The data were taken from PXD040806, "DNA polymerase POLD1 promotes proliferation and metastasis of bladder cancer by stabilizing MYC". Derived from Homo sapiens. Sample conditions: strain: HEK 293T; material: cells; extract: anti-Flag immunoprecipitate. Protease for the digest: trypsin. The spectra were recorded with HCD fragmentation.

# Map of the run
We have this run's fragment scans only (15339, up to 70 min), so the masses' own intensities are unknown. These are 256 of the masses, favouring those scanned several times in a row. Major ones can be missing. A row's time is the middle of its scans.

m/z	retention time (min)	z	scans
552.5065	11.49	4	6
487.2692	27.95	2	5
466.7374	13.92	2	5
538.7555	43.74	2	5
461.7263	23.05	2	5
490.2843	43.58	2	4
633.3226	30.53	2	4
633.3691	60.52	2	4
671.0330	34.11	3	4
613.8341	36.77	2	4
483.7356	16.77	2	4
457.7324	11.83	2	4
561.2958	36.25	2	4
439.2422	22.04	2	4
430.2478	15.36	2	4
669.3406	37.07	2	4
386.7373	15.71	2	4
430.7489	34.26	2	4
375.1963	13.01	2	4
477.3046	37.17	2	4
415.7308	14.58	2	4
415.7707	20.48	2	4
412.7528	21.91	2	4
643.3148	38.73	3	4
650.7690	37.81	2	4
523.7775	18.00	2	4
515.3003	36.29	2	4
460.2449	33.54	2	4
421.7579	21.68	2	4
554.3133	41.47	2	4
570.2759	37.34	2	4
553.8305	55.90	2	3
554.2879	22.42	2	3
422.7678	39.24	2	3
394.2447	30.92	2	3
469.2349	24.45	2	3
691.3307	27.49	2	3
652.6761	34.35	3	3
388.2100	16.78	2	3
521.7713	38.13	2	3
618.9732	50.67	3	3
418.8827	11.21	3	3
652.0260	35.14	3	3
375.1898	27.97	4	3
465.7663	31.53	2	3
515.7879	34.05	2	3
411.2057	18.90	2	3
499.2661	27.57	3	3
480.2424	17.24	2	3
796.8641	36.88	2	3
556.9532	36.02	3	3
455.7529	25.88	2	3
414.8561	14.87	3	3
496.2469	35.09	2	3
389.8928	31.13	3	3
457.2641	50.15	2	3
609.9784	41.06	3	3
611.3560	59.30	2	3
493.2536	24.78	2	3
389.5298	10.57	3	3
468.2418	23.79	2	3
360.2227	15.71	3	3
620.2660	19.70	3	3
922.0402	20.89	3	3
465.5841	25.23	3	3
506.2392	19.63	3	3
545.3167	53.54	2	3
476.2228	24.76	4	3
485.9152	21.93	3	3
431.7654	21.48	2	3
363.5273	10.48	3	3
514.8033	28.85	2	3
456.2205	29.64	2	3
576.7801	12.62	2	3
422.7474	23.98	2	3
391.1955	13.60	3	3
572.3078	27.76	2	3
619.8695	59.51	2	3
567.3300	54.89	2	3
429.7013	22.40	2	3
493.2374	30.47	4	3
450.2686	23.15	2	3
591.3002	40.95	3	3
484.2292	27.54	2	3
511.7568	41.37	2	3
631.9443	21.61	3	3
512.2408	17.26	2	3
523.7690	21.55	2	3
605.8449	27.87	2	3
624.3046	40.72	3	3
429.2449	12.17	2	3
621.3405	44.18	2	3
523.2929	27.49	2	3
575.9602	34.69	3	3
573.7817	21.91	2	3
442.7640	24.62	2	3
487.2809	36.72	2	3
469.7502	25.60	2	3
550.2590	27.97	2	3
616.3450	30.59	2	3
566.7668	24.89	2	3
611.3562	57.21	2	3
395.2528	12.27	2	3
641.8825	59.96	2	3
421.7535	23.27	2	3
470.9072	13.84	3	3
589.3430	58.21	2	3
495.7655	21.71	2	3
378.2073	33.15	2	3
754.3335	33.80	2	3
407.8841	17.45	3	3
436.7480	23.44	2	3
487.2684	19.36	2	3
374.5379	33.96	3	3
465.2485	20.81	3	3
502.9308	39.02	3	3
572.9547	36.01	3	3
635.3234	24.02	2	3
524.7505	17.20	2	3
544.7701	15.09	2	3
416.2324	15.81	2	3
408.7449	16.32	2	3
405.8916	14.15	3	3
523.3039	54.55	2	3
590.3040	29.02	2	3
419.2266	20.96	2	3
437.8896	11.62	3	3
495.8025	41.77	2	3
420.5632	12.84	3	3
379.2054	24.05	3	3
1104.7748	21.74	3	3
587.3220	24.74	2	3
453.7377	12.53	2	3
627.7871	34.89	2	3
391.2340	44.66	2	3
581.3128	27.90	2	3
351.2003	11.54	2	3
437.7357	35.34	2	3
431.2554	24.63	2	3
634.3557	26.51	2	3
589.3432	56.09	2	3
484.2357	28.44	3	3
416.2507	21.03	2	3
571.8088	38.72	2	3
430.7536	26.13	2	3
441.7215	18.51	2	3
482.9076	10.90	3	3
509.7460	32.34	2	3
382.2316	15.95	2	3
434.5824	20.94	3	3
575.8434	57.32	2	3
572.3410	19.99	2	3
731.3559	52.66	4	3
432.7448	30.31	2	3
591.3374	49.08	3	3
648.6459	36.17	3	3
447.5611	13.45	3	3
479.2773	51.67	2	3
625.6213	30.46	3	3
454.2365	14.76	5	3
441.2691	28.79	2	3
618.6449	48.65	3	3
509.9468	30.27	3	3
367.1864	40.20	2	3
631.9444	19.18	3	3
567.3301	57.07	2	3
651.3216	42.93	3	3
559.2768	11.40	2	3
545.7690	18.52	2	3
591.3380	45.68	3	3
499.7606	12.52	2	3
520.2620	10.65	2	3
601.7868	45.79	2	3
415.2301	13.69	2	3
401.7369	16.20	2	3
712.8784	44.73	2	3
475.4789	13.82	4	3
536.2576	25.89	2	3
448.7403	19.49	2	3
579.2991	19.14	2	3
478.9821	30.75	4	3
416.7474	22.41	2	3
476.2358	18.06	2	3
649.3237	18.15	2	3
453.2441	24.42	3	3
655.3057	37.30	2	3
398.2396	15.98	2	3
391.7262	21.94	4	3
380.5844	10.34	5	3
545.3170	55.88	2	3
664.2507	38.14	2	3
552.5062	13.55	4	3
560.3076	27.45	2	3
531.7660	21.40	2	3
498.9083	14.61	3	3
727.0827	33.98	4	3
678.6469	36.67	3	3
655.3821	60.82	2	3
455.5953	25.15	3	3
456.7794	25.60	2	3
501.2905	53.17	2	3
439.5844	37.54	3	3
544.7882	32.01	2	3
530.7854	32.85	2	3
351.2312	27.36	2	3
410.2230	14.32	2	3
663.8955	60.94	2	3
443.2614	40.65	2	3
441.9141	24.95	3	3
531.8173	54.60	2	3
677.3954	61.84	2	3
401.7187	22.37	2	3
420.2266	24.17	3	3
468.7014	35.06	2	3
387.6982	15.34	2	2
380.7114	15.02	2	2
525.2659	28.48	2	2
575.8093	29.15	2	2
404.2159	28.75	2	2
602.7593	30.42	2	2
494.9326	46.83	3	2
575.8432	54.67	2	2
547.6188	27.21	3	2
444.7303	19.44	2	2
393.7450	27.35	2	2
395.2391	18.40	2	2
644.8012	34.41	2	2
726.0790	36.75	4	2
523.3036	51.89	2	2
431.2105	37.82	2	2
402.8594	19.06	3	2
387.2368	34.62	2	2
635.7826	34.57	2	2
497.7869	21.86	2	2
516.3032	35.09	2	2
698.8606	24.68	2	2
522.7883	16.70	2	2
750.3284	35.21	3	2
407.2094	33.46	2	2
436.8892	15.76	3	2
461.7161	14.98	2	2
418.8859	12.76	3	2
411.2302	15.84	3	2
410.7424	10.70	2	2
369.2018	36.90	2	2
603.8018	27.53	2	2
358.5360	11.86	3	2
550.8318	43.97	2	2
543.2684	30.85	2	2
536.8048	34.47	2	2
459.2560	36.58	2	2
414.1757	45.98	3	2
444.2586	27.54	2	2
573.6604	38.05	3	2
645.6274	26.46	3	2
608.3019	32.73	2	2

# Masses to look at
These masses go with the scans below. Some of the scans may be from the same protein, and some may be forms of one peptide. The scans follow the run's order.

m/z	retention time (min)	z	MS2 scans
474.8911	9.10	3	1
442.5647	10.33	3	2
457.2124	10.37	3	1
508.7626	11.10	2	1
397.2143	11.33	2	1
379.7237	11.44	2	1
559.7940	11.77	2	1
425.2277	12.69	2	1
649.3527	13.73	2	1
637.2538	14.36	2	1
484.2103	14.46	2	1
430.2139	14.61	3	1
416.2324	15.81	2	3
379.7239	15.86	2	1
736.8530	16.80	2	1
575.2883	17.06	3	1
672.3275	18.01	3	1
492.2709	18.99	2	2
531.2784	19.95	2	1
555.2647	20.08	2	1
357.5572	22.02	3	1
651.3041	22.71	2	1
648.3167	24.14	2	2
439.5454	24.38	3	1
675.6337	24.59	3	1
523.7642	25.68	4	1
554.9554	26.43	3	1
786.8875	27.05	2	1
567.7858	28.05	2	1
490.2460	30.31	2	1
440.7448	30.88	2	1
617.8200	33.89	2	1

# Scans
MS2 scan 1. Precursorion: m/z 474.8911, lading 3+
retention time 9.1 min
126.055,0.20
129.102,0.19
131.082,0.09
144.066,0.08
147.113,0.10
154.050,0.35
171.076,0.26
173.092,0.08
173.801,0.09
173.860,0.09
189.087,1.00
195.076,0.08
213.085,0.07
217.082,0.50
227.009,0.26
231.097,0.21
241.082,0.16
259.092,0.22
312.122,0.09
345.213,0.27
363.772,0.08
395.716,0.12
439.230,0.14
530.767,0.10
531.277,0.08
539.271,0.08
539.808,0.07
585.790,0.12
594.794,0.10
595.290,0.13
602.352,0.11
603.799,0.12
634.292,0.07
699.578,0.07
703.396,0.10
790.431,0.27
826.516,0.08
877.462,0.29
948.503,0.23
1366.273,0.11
Candidates, best first:
* SEEEASSTEKPTK	0.99
Peak assignments: 129.10 y1-18, 147.11 y1, 189.09 a2, 213.09 TE-18 internal, 217.08 b2, 231.10 TE internal, 241.08 EE-18 internal, 259.09 EE internal, 345.21 y3, 395.72 y7^2, 439.23 y8^2, 530.77 y10-17^2, 539.27 y10^2, 594.79 y11-18^2, 595.29 y11-17^2, 602.35 y5, 603.80 y11^2, 703.40 y6, 790.43 y7, 877.46 y8, 948.50 y9

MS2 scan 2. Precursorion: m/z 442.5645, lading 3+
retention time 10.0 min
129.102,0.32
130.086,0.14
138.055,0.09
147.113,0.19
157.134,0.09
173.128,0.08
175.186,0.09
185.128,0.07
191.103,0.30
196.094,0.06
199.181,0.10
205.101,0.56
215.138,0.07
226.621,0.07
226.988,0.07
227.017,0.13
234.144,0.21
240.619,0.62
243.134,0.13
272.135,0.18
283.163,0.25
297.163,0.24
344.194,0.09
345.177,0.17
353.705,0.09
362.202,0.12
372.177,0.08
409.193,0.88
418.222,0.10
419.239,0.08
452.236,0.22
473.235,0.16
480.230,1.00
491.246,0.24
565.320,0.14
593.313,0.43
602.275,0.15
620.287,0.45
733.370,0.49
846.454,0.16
Candidates, best first:
* RDHALLEEQSK	0.99
Peak assignments: 129.10 y1-18, 130.09 y1-17, 147.11 y1, 157.13 AL-28 internal, 185.13 AL internal, 196.09 b3-18^2, 205.10 b3^2, 215.14 LE-28 internal, 234.14 y2, 240.62 b4^2, 243.13 LE internal, 272.14 b2, 297.16 b5^2, 344.19 y3-18, 345.18 y3-17, 353.71 b6^2, 362.20 y3, 372.18 LEE internal, 409.19 b3, 418.22 b7^2, 452.24 a4, 473.24 y4-18, 480.23 b4, 491.25 y4, 565.32 a5, 593.31 b5, 602.28 y5-18, 620.29 y5, 733.37 y6, 846.45 y7

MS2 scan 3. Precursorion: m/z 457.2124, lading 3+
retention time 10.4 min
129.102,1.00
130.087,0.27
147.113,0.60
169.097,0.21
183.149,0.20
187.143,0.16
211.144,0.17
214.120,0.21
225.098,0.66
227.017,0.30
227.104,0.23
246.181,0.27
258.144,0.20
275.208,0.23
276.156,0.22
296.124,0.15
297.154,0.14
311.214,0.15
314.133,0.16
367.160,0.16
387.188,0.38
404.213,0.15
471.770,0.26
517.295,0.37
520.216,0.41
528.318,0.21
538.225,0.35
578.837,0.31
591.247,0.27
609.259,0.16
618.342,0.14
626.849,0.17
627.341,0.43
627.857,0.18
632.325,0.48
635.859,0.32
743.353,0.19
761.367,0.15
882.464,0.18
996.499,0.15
Candidates, best first:
* SHPESAEDLQEK	0.99
Peak assignments: 129.10 y1-18, 130.09 y1-17, 147.11 y1, 225.10 b2, 227.10 PE internal, 258.14 y2-18, 276.16 y2, 296.12 PES-18 internal, 314.13 PES internal, 387.19 y3-17, 404.21 y3, 517.30 y4, 520.22 b5-18, 538.23 b5, 591.25 b6-18, 609.26 b6, 632.33 y5, 743.35 y6-18, 761.37 y6

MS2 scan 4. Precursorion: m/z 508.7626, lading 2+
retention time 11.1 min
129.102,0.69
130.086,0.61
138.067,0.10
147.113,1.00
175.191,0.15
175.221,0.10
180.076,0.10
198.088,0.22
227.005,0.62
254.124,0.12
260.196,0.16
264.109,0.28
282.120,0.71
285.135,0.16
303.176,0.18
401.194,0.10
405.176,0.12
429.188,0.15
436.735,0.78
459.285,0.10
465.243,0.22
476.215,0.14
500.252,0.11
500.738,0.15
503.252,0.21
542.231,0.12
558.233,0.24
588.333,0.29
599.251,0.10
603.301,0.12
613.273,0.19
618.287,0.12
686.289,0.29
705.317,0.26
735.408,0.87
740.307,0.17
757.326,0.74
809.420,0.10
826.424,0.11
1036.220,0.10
Candidates, best first:
* SGHFEQAIK	0.99
Peak assignments: 129.10 y1-18, 130.09 y1-17, 147.11 y1, 254.12 a3, 260.20 y2, 264.11 b3-18, 282.12 b3, 285.14 HF internal, 401.19 a4, 405.18 FEQ internal, 429.19 b4, 436.74 y7^2, 465.24 y8^2, 476.22 FEQA internal, 500.25 p-17^2, 558.23 b5, 588.33 y5, 686.29 b6, 735.41 y6, 740.31 b7-17, 757.33 b7

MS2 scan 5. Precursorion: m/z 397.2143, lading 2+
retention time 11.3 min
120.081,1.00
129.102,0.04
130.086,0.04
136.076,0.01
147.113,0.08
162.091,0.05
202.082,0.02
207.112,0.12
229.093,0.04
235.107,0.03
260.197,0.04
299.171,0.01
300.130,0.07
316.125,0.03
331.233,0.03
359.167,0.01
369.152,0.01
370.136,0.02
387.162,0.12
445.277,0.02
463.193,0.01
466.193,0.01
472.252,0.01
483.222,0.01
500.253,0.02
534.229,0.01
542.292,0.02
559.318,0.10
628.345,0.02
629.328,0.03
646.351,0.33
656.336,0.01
Candidates, best first:
* YANNAIK	0.99
Peak assignments: 129.10 y1-18, 130.09 y1-17, 136.08 Imm-Y, 147.11 y1, 207.11 a2, 235.11 b2, 260.20 y2, 299.17 NAI internal, 300.13 ANN internal, 331.23 y3, 445.28 y4, 463.19 b4, 534.23 b5, 542.29 y5-17, 559.32 y5

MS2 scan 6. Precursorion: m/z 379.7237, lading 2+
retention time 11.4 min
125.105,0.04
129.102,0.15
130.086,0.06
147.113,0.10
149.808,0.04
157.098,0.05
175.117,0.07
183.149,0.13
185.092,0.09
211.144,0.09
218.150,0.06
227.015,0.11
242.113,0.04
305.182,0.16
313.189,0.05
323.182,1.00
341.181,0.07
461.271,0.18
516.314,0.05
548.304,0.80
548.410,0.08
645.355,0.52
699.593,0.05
Candidates, best first:
* LPSGVSAK	0.99
Peak assignments: 129.10 y1-18, 130.09 y1-17, 147.11 y1, 157.10 GV internal, 183.15 a2, 185.09 PS internal, 211.14 b2, 218.15 y2, 242.11 PSG internal, 305.18 y3, 323.18 y7^2, 341.18 PSGV internal, 461.27 y5, 548.30 y6, 645.36 y7

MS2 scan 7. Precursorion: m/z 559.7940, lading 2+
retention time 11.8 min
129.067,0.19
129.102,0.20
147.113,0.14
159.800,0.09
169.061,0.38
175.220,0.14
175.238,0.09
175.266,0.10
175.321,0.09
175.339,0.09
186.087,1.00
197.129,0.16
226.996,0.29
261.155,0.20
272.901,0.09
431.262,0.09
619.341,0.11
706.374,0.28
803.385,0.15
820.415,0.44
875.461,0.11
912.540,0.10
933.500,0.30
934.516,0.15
Candidates, best first:
* GQINSTSGLNK	0.99
Peak assignments: 129.10 y1-18, 147.11 y1, 169.06 b2-17, 186.09 b2, 261.16 y2, 431.26 y4, 619.34 y6, 706.37 y7, 803.39 y8-17, 820.42 y8, 933.50 y9

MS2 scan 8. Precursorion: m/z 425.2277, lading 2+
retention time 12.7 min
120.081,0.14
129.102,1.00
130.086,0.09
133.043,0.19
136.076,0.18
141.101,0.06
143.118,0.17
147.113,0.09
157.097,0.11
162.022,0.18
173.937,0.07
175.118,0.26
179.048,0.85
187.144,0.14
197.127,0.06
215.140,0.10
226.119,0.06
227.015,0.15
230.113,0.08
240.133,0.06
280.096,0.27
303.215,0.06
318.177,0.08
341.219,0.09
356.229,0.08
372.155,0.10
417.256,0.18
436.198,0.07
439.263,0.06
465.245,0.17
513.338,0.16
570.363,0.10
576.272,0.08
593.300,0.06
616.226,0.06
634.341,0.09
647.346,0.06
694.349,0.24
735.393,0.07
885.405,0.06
Candidates, best first:
* KQVTLTC[+57.0215]	0.98
Peak assignments: 133.04 Imm-C(cam), 179.05 y1, 240.13 b2-17, 280.10 y2, 356.23 b3, 439.26 b4-18, 570.36 b5, 593.30 y5

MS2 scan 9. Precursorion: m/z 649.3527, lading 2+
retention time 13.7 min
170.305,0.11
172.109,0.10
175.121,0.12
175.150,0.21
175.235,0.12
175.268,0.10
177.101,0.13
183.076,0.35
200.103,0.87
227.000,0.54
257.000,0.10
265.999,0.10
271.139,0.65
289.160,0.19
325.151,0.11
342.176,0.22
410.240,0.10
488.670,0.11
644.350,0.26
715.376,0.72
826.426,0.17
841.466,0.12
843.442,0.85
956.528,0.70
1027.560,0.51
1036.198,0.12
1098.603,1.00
Candidates, best first:
* AQAALQAQQVNR	0.99
Peak assignments: 172.11 a2, 175.12 y1, 183.08 b2-17, 200.10 b2, 271.14 b3, 289.16 y2, 325.15 b4-17, 342.18 b4, 644.35 y5, 715.38 y6, 826.43 y7-17, 843.44 y7, 956.53 y8, 1027.56 y9, 1098.60 y10

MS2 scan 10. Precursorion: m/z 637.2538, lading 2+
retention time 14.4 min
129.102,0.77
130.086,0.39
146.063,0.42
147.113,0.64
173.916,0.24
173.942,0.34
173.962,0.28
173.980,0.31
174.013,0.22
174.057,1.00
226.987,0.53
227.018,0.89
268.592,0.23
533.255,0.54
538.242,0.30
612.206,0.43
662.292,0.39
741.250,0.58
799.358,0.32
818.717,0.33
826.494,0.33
Candidates, best first:
* [+42.0106]-MDDAHESPSDK	0.99
Peak assignments: 129.10 y1-18, 130.09 y1-17, 146.06 a1, 147.11 y1, 174.06 b1, 533.26 y5, 612.21 b5, 662.29 y6, 741.25 b6, 799.36 y7

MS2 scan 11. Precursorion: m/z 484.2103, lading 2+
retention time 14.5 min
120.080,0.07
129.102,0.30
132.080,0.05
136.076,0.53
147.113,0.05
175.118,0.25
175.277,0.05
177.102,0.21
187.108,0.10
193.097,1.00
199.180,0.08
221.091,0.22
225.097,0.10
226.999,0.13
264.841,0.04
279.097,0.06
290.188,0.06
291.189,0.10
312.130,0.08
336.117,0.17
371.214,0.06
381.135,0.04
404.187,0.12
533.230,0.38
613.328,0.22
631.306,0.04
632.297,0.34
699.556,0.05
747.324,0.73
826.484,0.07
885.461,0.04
Candidates, best first:
* GYDVENDR	0.99
Peak assignments: 136.08 Imm-Y, 175.12 y1, 193.10 a2, 221.09 b2, 279.10 YD internal, 336.12 b3, 404.19 y3, 533.23 y4, 632.30 y5, 747.32 y6

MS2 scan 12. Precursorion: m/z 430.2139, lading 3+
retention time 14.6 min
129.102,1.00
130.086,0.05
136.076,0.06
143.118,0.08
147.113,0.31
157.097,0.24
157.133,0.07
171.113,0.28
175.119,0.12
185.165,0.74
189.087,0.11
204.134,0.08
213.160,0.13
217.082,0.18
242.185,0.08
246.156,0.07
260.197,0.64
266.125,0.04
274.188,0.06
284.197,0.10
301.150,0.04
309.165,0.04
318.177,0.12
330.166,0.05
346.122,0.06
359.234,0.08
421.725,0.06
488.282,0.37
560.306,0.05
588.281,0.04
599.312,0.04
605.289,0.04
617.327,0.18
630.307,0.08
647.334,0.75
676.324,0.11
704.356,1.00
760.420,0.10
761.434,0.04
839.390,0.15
Candidates, best first:
* LAAGHYASDEVR	0.90
Peak assignments: 136.08 Imm-Y, 157.13 a2, 175.12 y1, 274.19 y2, 588.28 y11^2, 605.29 y5, 676.32 y6, 839.39 y7

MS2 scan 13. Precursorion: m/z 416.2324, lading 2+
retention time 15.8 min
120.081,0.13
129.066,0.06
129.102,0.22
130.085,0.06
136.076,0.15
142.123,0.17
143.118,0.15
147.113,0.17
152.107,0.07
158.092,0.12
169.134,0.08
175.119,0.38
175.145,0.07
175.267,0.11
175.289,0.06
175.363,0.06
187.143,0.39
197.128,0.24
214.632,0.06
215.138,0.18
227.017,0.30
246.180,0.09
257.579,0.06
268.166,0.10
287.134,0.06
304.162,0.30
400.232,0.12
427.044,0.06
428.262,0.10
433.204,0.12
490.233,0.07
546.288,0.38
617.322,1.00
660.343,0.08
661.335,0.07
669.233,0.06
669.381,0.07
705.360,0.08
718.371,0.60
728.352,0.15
Candidates, best first:
* LTALEER	0.99
Peak assignments: 158.09 y1-17, 175.12 y1, 187.14 a2, 197.13 b2-18, 215.14 b2, 268.17 b3-18, 287.13 y2-17, 304.16 y2, 433.20 y3, 546.29 y4, 617.32 y5, 718.37 y6

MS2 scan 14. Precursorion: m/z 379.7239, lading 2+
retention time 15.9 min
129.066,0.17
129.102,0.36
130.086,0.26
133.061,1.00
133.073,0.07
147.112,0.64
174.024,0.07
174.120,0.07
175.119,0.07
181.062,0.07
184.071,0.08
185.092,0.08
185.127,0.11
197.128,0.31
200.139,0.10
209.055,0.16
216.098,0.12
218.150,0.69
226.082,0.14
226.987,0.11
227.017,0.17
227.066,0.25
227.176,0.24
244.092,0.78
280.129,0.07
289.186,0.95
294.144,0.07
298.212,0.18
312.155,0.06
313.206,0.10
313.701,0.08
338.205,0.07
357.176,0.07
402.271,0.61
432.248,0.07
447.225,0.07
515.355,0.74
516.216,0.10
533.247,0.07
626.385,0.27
Candidates, best first:
* DQLLAAK	0.99
Peak assignments: 129.10 y1-18, 130.09 y1-17, 147.11 y1, 185.13 LA internal, 200.14 y2-18, 216.10 a2, 218.15 y2, 226.08 b2-18, 227.07 b2-17, 227.18 LL internal, 244.09 b2, 289.19 y3, 298.21 LLA internal, 357.18 b3, 402.27 y4, 515.36 y5, 626.39 y6-17

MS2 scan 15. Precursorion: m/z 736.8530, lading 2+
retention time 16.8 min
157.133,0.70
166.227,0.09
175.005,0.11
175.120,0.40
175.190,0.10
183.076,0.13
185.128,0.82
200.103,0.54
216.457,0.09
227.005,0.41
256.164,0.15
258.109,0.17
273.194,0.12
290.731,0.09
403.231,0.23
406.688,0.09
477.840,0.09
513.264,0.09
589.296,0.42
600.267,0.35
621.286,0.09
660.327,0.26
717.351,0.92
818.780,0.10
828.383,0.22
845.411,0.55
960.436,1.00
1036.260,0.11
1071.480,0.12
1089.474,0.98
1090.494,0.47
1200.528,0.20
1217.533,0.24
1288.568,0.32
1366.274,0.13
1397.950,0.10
Candidates, best first:
* ALAQEDQGAGEVER	0.99
Peak assignments: 157.13 a2, 175.12 y1, 185.13 b2, 200.10 AQ internal, 256.16 b3, 258.11 QE internal, 403.23 y3, 513.26 b5, 589.30 y5, 600.27 y11-18^2, 660.33 y6, 717.35 y7, 828.38 y8-17, 845.41 y8, 960.44 y9, 1071.48 y10-18, 1089.47 y10, 1200.53 y11-17, 1217.53 y11, 1288.57 y12

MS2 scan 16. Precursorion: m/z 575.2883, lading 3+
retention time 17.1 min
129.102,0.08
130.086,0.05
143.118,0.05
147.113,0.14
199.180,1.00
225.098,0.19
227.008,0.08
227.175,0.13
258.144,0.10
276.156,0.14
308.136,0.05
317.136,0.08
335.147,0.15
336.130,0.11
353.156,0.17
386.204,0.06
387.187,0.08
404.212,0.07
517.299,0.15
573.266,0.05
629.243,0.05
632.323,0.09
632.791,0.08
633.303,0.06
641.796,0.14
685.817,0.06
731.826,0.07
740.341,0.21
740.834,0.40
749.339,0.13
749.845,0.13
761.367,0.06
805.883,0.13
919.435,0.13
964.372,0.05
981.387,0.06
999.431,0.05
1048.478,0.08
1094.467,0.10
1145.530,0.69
Against scan 3, the neutral mass is about 354.23 Da heavier. Recurring here: that scan's y1, y2, y3, y4, y5 and y6.
Candidates, best first:
* LIQSHPESAEDLQEK	0.99
Peak assignments: 129.10 y1-18, 130.09 y1-17, 147.11 y1, 199.18 a2, 225.10 SH internal, 227.18 b2, 258.14 y2-18, 276.16 y2, 335.15 QSH-18 internal, 353.16 QSH internal, 386.20 y3-18, 387.19 y3-17, 404.21 y3, 517.30 y4, 573.27 y10^2, 629.24 PESAED internal, 632.32 y5, 632.79 y11-18^2, 641.80 y11^2, 740.34 y13-18^2, 740.83 y13-17^2, 749.34 y13^2, 749.85 y13^2 13C, 761.37 y6, 805.88 y14^2, 919.44 y8, 1048.48 y9, 1145.53 y10

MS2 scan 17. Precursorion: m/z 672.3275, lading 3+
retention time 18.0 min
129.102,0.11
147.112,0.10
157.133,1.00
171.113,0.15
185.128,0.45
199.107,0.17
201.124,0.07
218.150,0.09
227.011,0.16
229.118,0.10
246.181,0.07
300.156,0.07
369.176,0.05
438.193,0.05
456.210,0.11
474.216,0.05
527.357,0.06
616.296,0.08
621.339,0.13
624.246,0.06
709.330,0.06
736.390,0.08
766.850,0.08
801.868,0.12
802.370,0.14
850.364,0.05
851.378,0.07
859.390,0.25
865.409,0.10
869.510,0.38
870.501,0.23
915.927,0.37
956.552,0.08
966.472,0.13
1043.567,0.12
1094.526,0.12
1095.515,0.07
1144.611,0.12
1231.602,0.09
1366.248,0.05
Candidates, best first:
* AILDANDAHQTETSSSQVK	0.99
Peak assignments: 129.10 y1-18, 147.11 y1, 157.13 a2, 185.13 b2, 201.12 LD-28 internal, 229.12 LD internal, 246.18 y2, 300.16 LDA internal, 616.30 y11^2, 709.33 y13^2, 736.39 y7, 801.87 y15^2, 802.37 y15^2 13C, 859.39 y16^2, 915.93 y17^2, 966.47 y9, 1094.53 y10, 1231.60 y11

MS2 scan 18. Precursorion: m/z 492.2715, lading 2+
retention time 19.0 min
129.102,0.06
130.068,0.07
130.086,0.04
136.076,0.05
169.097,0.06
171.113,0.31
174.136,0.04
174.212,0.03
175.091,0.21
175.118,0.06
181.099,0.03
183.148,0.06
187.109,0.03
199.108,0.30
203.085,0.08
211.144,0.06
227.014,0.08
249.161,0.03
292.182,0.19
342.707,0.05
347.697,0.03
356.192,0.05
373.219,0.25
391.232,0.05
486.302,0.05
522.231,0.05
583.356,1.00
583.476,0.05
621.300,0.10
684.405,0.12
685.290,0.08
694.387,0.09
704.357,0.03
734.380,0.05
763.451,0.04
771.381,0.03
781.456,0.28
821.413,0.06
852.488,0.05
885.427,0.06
Candidates, best first:
* MAPTPIPTR	0.99
Peak assignments: 169.10 AP internal, 171.11 PT-28 internal, 175.09 a2, 175.12 y1, 181.10 PT-18 internal, 183.15 PI-28 internal, 199.11 PT internal, 203.09 b2, 211.14 PI internal, 292.18 y5^2, 342.71 y6^2, 356.19 y3-17, 373.22 y3, 391.23 y7^2, 486.30 y4, 583.36 y5, 684.41 y6, 763.45 y7-18, 781.46 y7, 852.49 y8

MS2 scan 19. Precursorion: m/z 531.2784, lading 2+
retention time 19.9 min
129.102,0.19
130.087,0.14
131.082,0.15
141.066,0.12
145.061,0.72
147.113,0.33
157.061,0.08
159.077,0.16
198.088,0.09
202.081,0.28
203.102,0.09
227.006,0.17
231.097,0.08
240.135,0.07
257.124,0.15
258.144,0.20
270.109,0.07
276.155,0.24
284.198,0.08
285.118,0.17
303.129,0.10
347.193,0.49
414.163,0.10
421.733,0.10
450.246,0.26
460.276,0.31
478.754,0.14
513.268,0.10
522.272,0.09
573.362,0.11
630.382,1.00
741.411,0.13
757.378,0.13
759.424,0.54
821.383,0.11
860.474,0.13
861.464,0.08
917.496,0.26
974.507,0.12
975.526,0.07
Candidates, best first:
* SGGTEGLLAEK	0.99
Peak assignments: 129.10 y1-18, 130.09 y1-17, 131.08 GT-28 internal, 141.07 GT-18 internal, 145.06 b2, 147.11 y1, 159.08 GT internal, 202.08 b3, 203.10 TE-28 internal, 231.10 TE internal, 258.14 y2-18, 276.16 y2, 284.20 GLL internal, 285.12 b4-18, 303.13 b4, 347.19 y3, 414.16 b5-18, 421.73 y8-18^2, 450.25 y9-18^2, 460.28 y4, 478.75 y10-18^2, 522.27 p-18^2, 573.36 y5, 630.38 y6, 741.41 y7-18, 759.42 y7, 860.47 y8, 917.50 y9, 974.51 y10

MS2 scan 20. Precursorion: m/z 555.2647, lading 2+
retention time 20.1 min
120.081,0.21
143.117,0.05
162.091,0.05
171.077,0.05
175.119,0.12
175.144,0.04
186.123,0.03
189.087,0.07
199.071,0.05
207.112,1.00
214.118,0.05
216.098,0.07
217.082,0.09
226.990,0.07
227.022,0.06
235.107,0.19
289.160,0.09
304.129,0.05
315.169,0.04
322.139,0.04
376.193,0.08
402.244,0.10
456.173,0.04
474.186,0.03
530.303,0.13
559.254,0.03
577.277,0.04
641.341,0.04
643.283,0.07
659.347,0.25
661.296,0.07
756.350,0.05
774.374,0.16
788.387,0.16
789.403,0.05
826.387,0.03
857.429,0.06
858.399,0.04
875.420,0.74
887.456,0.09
Candidates, best first:
* SFSEEQLNR	0.99
Peak assignments: 120.08 Imm-F, 175.12 y1, 189.09 SE-28 internal, 199.07 SE-18 internal, 207.11 a2, 217.08 SE internal, 235.11 b2, 289.16 y2, 304.13 b3-18, 322.14 b3, 402.24 y3, 530.30 y4, 659.35 y5, 788.39 y6, 858.40 y7-17, 875.42 y7

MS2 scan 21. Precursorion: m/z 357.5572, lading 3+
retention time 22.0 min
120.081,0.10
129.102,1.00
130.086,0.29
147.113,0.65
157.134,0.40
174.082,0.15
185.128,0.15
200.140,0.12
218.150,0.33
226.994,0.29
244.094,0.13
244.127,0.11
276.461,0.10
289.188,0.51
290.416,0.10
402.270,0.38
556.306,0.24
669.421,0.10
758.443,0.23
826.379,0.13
Against scan 14, this peptide measures about 312.22 Da heavier. Recurring here: that scan's y1, y2, y3 and y4. Shifted by that mass: scan 14's b2 to 556.31 (b5 here).
Candidates, best first:
* ALKDQLLAAK	0.99
Peak assignments: 129.10 y1-18, 130.09 y1-17, 147.11 y1, 157.13 a2, 185.13 b2, 200.14 y2-18, 218.15 y2, 244.09 DQ internal, 244.13 KD internal, 289.19 y3, 402.27 y4, 556.31 b5, 758.44 y7

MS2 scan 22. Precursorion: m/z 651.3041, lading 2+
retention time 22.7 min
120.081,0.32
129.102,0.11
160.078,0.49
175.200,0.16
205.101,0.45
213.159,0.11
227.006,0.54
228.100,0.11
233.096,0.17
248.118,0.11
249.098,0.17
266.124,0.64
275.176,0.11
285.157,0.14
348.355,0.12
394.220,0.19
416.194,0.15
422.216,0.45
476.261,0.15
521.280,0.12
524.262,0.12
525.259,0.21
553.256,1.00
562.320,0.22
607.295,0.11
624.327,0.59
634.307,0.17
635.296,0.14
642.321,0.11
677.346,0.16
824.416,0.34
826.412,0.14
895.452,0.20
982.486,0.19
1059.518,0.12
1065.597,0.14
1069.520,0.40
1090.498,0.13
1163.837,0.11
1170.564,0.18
Candidates, best first:
* MTSSAFDTSQVK	0.99
Peak assignments: 120.08 Imm-F, 129.10 y1-18, 205.10 a2, 233.10 b2, 562.32 y5, 677.35 y6, 824.42 y7, 895.45 y8, 982.49 y9, 1069.52 y10, 1170.56 y11

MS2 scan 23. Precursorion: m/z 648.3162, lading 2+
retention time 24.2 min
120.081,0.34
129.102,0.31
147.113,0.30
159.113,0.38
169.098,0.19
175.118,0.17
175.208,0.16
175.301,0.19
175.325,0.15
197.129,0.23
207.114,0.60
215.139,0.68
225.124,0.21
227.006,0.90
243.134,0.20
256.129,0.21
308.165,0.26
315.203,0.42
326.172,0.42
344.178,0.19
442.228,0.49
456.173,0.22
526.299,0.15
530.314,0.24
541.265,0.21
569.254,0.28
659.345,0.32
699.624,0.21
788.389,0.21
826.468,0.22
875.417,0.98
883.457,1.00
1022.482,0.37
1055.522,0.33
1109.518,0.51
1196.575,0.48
Relative to scan 20, this peptide measures about 186.10 Da heavier. Recurring here: scan 20's y1, y5, y6 and y7.
Candidates, best first:
* VSSFSEEQLNR	0.99
Peak assignments: 120.08 Imm-F, 159.11 a2, 169.10 b2-18, 175.12 y1, 256.13 b3-18, 659.35 y5, 788.39 y6, 875.42 y7, 1022.48 y8, 1109.52 y9

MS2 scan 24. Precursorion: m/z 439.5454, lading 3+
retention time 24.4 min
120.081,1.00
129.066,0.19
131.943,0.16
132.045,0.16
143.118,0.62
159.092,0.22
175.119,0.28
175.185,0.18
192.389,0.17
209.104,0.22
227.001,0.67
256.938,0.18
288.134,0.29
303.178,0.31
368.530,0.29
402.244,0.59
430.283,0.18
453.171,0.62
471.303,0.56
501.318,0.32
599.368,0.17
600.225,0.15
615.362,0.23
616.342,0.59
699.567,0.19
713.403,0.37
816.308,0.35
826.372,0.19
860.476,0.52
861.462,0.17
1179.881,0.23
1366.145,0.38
Candidates, best first:
* HAEDFTDVVQR	0.99
Peak assignments: 120.08 Imm-F, 175.12 y1, 209.10 b2, 303.18 y2, 402.24 y3, 453.17 b4, 501.32 y4, 616.34 y5, 816.31 b7

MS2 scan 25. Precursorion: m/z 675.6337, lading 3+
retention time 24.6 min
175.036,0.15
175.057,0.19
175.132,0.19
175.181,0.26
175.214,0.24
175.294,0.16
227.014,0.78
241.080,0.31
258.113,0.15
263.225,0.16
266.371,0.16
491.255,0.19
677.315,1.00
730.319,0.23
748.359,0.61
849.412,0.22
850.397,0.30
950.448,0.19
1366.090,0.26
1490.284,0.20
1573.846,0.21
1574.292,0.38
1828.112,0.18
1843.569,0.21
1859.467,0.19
Candidates, best first:
* EETGEALSEETTAGEQSTR	0.90
Peak assignments: 241.08 b2-18, 491.26 y4, 677.32 y6, 730.32 b7, 748.36 y7, 849.41 y8, 950.45 y9

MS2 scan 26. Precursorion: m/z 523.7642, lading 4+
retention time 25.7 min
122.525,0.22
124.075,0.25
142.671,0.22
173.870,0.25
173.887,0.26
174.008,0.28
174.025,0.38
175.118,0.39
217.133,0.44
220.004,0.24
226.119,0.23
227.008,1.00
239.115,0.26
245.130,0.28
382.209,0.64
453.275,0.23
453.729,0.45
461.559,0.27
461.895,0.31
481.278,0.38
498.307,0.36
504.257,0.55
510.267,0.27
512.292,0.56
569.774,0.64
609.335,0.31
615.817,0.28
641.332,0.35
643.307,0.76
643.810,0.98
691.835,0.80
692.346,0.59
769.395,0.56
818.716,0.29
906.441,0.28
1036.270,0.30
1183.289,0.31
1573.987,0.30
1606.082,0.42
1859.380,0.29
Candidates, best first:
* VPQGVQTPFMTHQEHSIR	0.98
Peak assignments: 175.12 y1, 217.13 PF-28 internal, 226.12 PQ internal, 239.12 TH internal, 245.13 PF internal, 382.21 b4, 453.73 y7^2, 461.56 y11^3, 461.90 y11^3 13C, 481.28 b5, 504.26 y8^2, 510.27 PQGVQ internal, 512.29 y4, 569.77 y9^2, 609.34 b6, 641.33 y5, 643.31 y10^2, 643.81 y10^2 13C, 691.84 y11^2, 769.40 y6, 906.44 y7

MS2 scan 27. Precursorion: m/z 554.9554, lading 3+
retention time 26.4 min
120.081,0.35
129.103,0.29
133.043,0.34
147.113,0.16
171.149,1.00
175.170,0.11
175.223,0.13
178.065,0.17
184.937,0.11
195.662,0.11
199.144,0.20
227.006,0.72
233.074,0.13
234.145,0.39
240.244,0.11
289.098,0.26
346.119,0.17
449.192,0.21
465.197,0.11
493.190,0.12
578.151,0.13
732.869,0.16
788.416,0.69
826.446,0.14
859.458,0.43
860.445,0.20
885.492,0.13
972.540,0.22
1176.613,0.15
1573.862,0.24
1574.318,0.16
Candidates, best first:
* VVC[+57.0215]QGFLAPDKVDSK	0.99
Peak assignments: 120.08 Imm-F, 129.10 y1-18, 133.04 Imm-C(cam), 147.11 y1, 171.15 a2, 199.14 b2, 234.15 y2, 289.10 C[+57.0215]Q internal, 346.12 C[+57.0215]QG internal, 493.19 C[+57.0215]QGF internal, 732.87 y13^2, 788.42 y7, 859.46 y8, 972.54 y9, 1176.61 y11

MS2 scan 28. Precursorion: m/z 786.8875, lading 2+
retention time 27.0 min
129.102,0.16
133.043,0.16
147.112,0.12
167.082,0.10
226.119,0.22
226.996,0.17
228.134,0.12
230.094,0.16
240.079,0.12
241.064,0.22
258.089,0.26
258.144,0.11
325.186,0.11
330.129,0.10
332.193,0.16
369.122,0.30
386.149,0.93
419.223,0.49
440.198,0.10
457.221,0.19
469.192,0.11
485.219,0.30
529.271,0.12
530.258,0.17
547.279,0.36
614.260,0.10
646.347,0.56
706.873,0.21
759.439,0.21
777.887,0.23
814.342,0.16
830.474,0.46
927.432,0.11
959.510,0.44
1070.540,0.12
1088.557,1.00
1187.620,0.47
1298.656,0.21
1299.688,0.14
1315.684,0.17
Candidates, best first:
* C[+57.0215]PQVEEAIVQSGQK	0.99
Peak assignments: 129.10 y1-18, 133.04 a1, 147.11 y1, 226.12 PQ internal, 228.13 QV internal, 230.09 a2, 240.08 b2-18, 258.09 b2, 258.14 y2-17, 325.19 PQV internal, 330.13 EEA internal, 332.19 y3, 369.12 b3-17, 386.15 b3, 419.22 y4, 457.22 a4, 485.22 b4, 529.27 y5-18, 530.26 y5-17, 547.28 y5, 614.26 b5, 646.35 y6, 706.87 y13^2, 759.44 y7, 777.89 p-18^2, 814.34 b7, 830.47 y8, 927.43 b8, 959.51 y9, 1070.54 y10-18, 1088.56 y10, 1187.62 y11, 1298.66 y12-17, 1315.68 y12

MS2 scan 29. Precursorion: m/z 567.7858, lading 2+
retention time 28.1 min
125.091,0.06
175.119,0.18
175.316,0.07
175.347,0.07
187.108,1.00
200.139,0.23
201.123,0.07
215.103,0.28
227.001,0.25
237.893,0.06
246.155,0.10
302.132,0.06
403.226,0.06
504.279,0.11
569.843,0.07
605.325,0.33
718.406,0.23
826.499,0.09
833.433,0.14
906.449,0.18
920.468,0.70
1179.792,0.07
Candidates, best first:
* DVSDLTTVER	0.99
Peak assignments: 175.12 y1, 187.11 a2, 201.12 TV internal, 215.10 b2, 302.13 b3, 403.23 y3, 504.28 y4, 605.33 y5, 718.41 y6, 833.43 y7, 920.47 y8

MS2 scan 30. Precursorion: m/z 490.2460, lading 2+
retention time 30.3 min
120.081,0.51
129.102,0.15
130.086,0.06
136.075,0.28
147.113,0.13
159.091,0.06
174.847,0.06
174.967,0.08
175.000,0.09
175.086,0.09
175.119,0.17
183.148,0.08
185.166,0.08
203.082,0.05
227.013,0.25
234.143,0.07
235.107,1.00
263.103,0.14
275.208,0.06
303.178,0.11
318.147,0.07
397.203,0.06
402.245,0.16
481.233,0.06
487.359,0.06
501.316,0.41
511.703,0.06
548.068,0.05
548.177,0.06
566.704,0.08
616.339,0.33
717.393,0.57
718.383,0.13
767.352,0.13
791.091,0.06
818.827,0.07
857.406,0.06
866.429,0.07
Relative to scan 24, this peptide measures about 337.14 Da lighter. The peaks in common include scan 24's y1, y2, y3, y4 and y5.
Candidates, best first:
* DFTDVVQR	0.99
Peak assignments: 120.08 Imm-F, 175.12 y1, 235.11 a2, 263.10 b2, 303.18 y2, 402.25 y3, 501.32 y4, 616.34 y5, 717.39 y6

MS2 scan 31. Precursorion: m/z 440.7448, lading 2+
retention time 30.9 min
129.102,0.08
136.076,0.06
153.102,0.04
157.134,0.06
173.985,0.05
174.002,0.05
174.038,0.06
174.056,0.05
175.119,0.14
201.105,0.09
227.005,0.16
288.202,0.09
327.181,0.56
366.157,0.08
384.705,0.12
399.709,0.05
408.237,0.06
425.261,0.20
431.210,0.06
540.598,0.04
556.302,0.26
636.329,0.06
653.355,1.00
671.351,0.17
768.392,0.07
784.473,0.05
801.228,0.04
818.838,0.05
Candidates, best first:
* NLPMHLR	0.99
Peak assignments: 175.12 y1, 288.20 y2, 327.18 y5^2, 366.16 PMH internal, 408.24 y3-17, 425.26 y3, 556.30 y4, 636.33 y5-17, 653.36 y5

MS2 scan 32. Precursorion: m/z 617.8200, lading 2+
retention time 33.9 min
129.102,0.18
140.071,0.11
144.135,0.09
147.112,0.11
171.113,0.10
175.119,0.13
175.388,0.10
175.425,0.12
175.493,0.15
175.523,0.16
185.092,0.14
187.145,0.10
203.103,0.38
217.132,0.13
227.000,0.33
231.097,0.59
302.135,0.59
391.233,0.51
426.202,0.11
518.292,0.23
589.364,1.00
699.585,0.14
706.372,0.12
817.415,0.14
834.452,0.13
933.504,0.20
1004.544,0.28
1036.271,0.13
Candidates, best first:
* TEAVQTVDPFK	0.99
Peak assignments: 129.10 y1-18, 147.11 y1, 171.11 AV internal, 203.10 a2, 231.10 b2, 302.14 b3, 391.23 y3, 706.37 y6, 817.42 y7-17, 933.50 y8, 1004.54 y9

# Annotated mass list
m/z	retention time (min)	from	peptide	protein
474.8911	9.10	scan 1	SEEEASSTEKPTK	NOL12
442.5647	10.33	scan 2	RDHALLEEQSK	ACTN4
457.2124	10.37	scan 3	SHPESAEDLQEK	SPTAN1
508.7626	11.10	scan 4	SGHFEQAIK	SPTBN1
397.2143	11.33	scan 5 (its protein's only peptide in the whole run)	YANNAIK	ATP8B1 (rests on one peptide)
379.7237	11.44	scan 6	LPSGVSAK	RRP12
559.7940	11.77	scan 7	GQINSTSGLNK	RSBN1
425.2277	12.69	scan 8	KQVTLTC[+57.0215]	-
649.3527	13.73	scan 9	AQAALQAQQVNR	TAF6
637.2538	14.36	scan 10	[+42.0106]-MDDAHESPSDK	TAF11
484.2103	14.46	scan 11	GYDVENDR	ACTN4
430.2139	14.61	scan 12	LAAGHYASDEVR	SPTAN1
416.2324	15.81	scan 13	LTALEER	SPTBN2 (or a close relative)
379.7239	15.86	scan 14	DQLLAAK	SPTAN1
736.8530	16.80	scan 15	ALAQEDQGAGEVER	SPTBN2
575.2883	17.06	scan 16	LIQSHPESAEDLQEK	SPTAN1
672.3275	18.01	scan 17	AILDANDAHQTETSSSQVK	SRP68
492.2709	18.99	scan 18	MAPTPIPTR	DBN1
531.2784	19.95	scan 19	SGGTEGLLAEK	SRP68
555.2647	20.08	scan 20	SFSEEQLNR	TAF11
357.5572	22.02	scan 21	ALKDQLLAAK	SPTAN1
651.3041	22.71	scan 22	MTSSAFDTSQVK	SPTAN1
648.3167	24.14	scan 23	VSSFSEEQLNR	TAF11
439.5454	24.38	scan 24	HAEDFTDVVQR	RSBN1
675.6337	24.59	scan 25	EETGEALSEETTAGEQSTR	GNL3
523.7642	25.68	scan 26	VPQGVQTPFMTHQEHSIR	RSBN1
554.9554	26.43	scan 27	VVC[+57.0215]QGFLAPDKVDSK	FTSJ3
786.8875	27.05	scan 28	C[+57.0215]PQVEEAIVQSGQK	GNL3
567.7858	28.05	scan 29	DVSDLTTVER	TAF11
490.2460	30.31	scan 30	DFTDVVQR	RSBN1
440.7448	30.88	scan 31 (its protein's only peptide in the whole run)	NLPMHLR	ZNFX1 (rests on one peptide)
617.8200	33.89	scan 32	TEAVQTVDPFK	XAB2

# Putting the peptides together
- Scans 2 and 11: 2 peptides of Alpha-actinin-4 (ACTN4, O43707). These scans cover residues 633-643 and 798-805 of its 911 residues.
- Scans 3, 12, 14, 16, 21 and 22: 6 peptides of Spectrin alpha chain, non-erythrocytic 1 (SPTAN1, Q13813). These scans cover residues 428-439, 1299-1313, 1725-1736 and 2038-2047 of its 2472 residues.
- Scans 7, 24, 26 and 30: 4 peptides of Lysine-specific demethylase 9 (RSBN1, Q5VWQ0). These scans cover residues 296-306, 329-346 and 623-633 of its 802 residues.
- Scans 10, 20, 23 and 29: 4 peptides of Transcription initiation factor TFIID subunit 11 (TAF11, Q15544). These scans cover residues 1-11, 62-71 and 110-120 of its 211 residues.
- Scans 13 and 15: 2 peptides of Spectrin beta chain, non-erythrocytic 2 (SPTBN2, O15020). These scans cover residues 1448-1461 and 2075-2081 of its 2390 residues. 1 of the peptides could also come from a close relative.
- Scans 17 and 19: 2 peptides of Signal recognition particle subunit SRP68 (SRP68, Q9UHB9). These scans cover residues 267-277 and 531-549 of its 627 residues.
- Scans 25 and 28: 2 peptides of Guanine nucleotide-binding protein-like 3 (GNL3, Q9BVP2). These scans cover residues 158-171 and 510-528 of its 549 residues.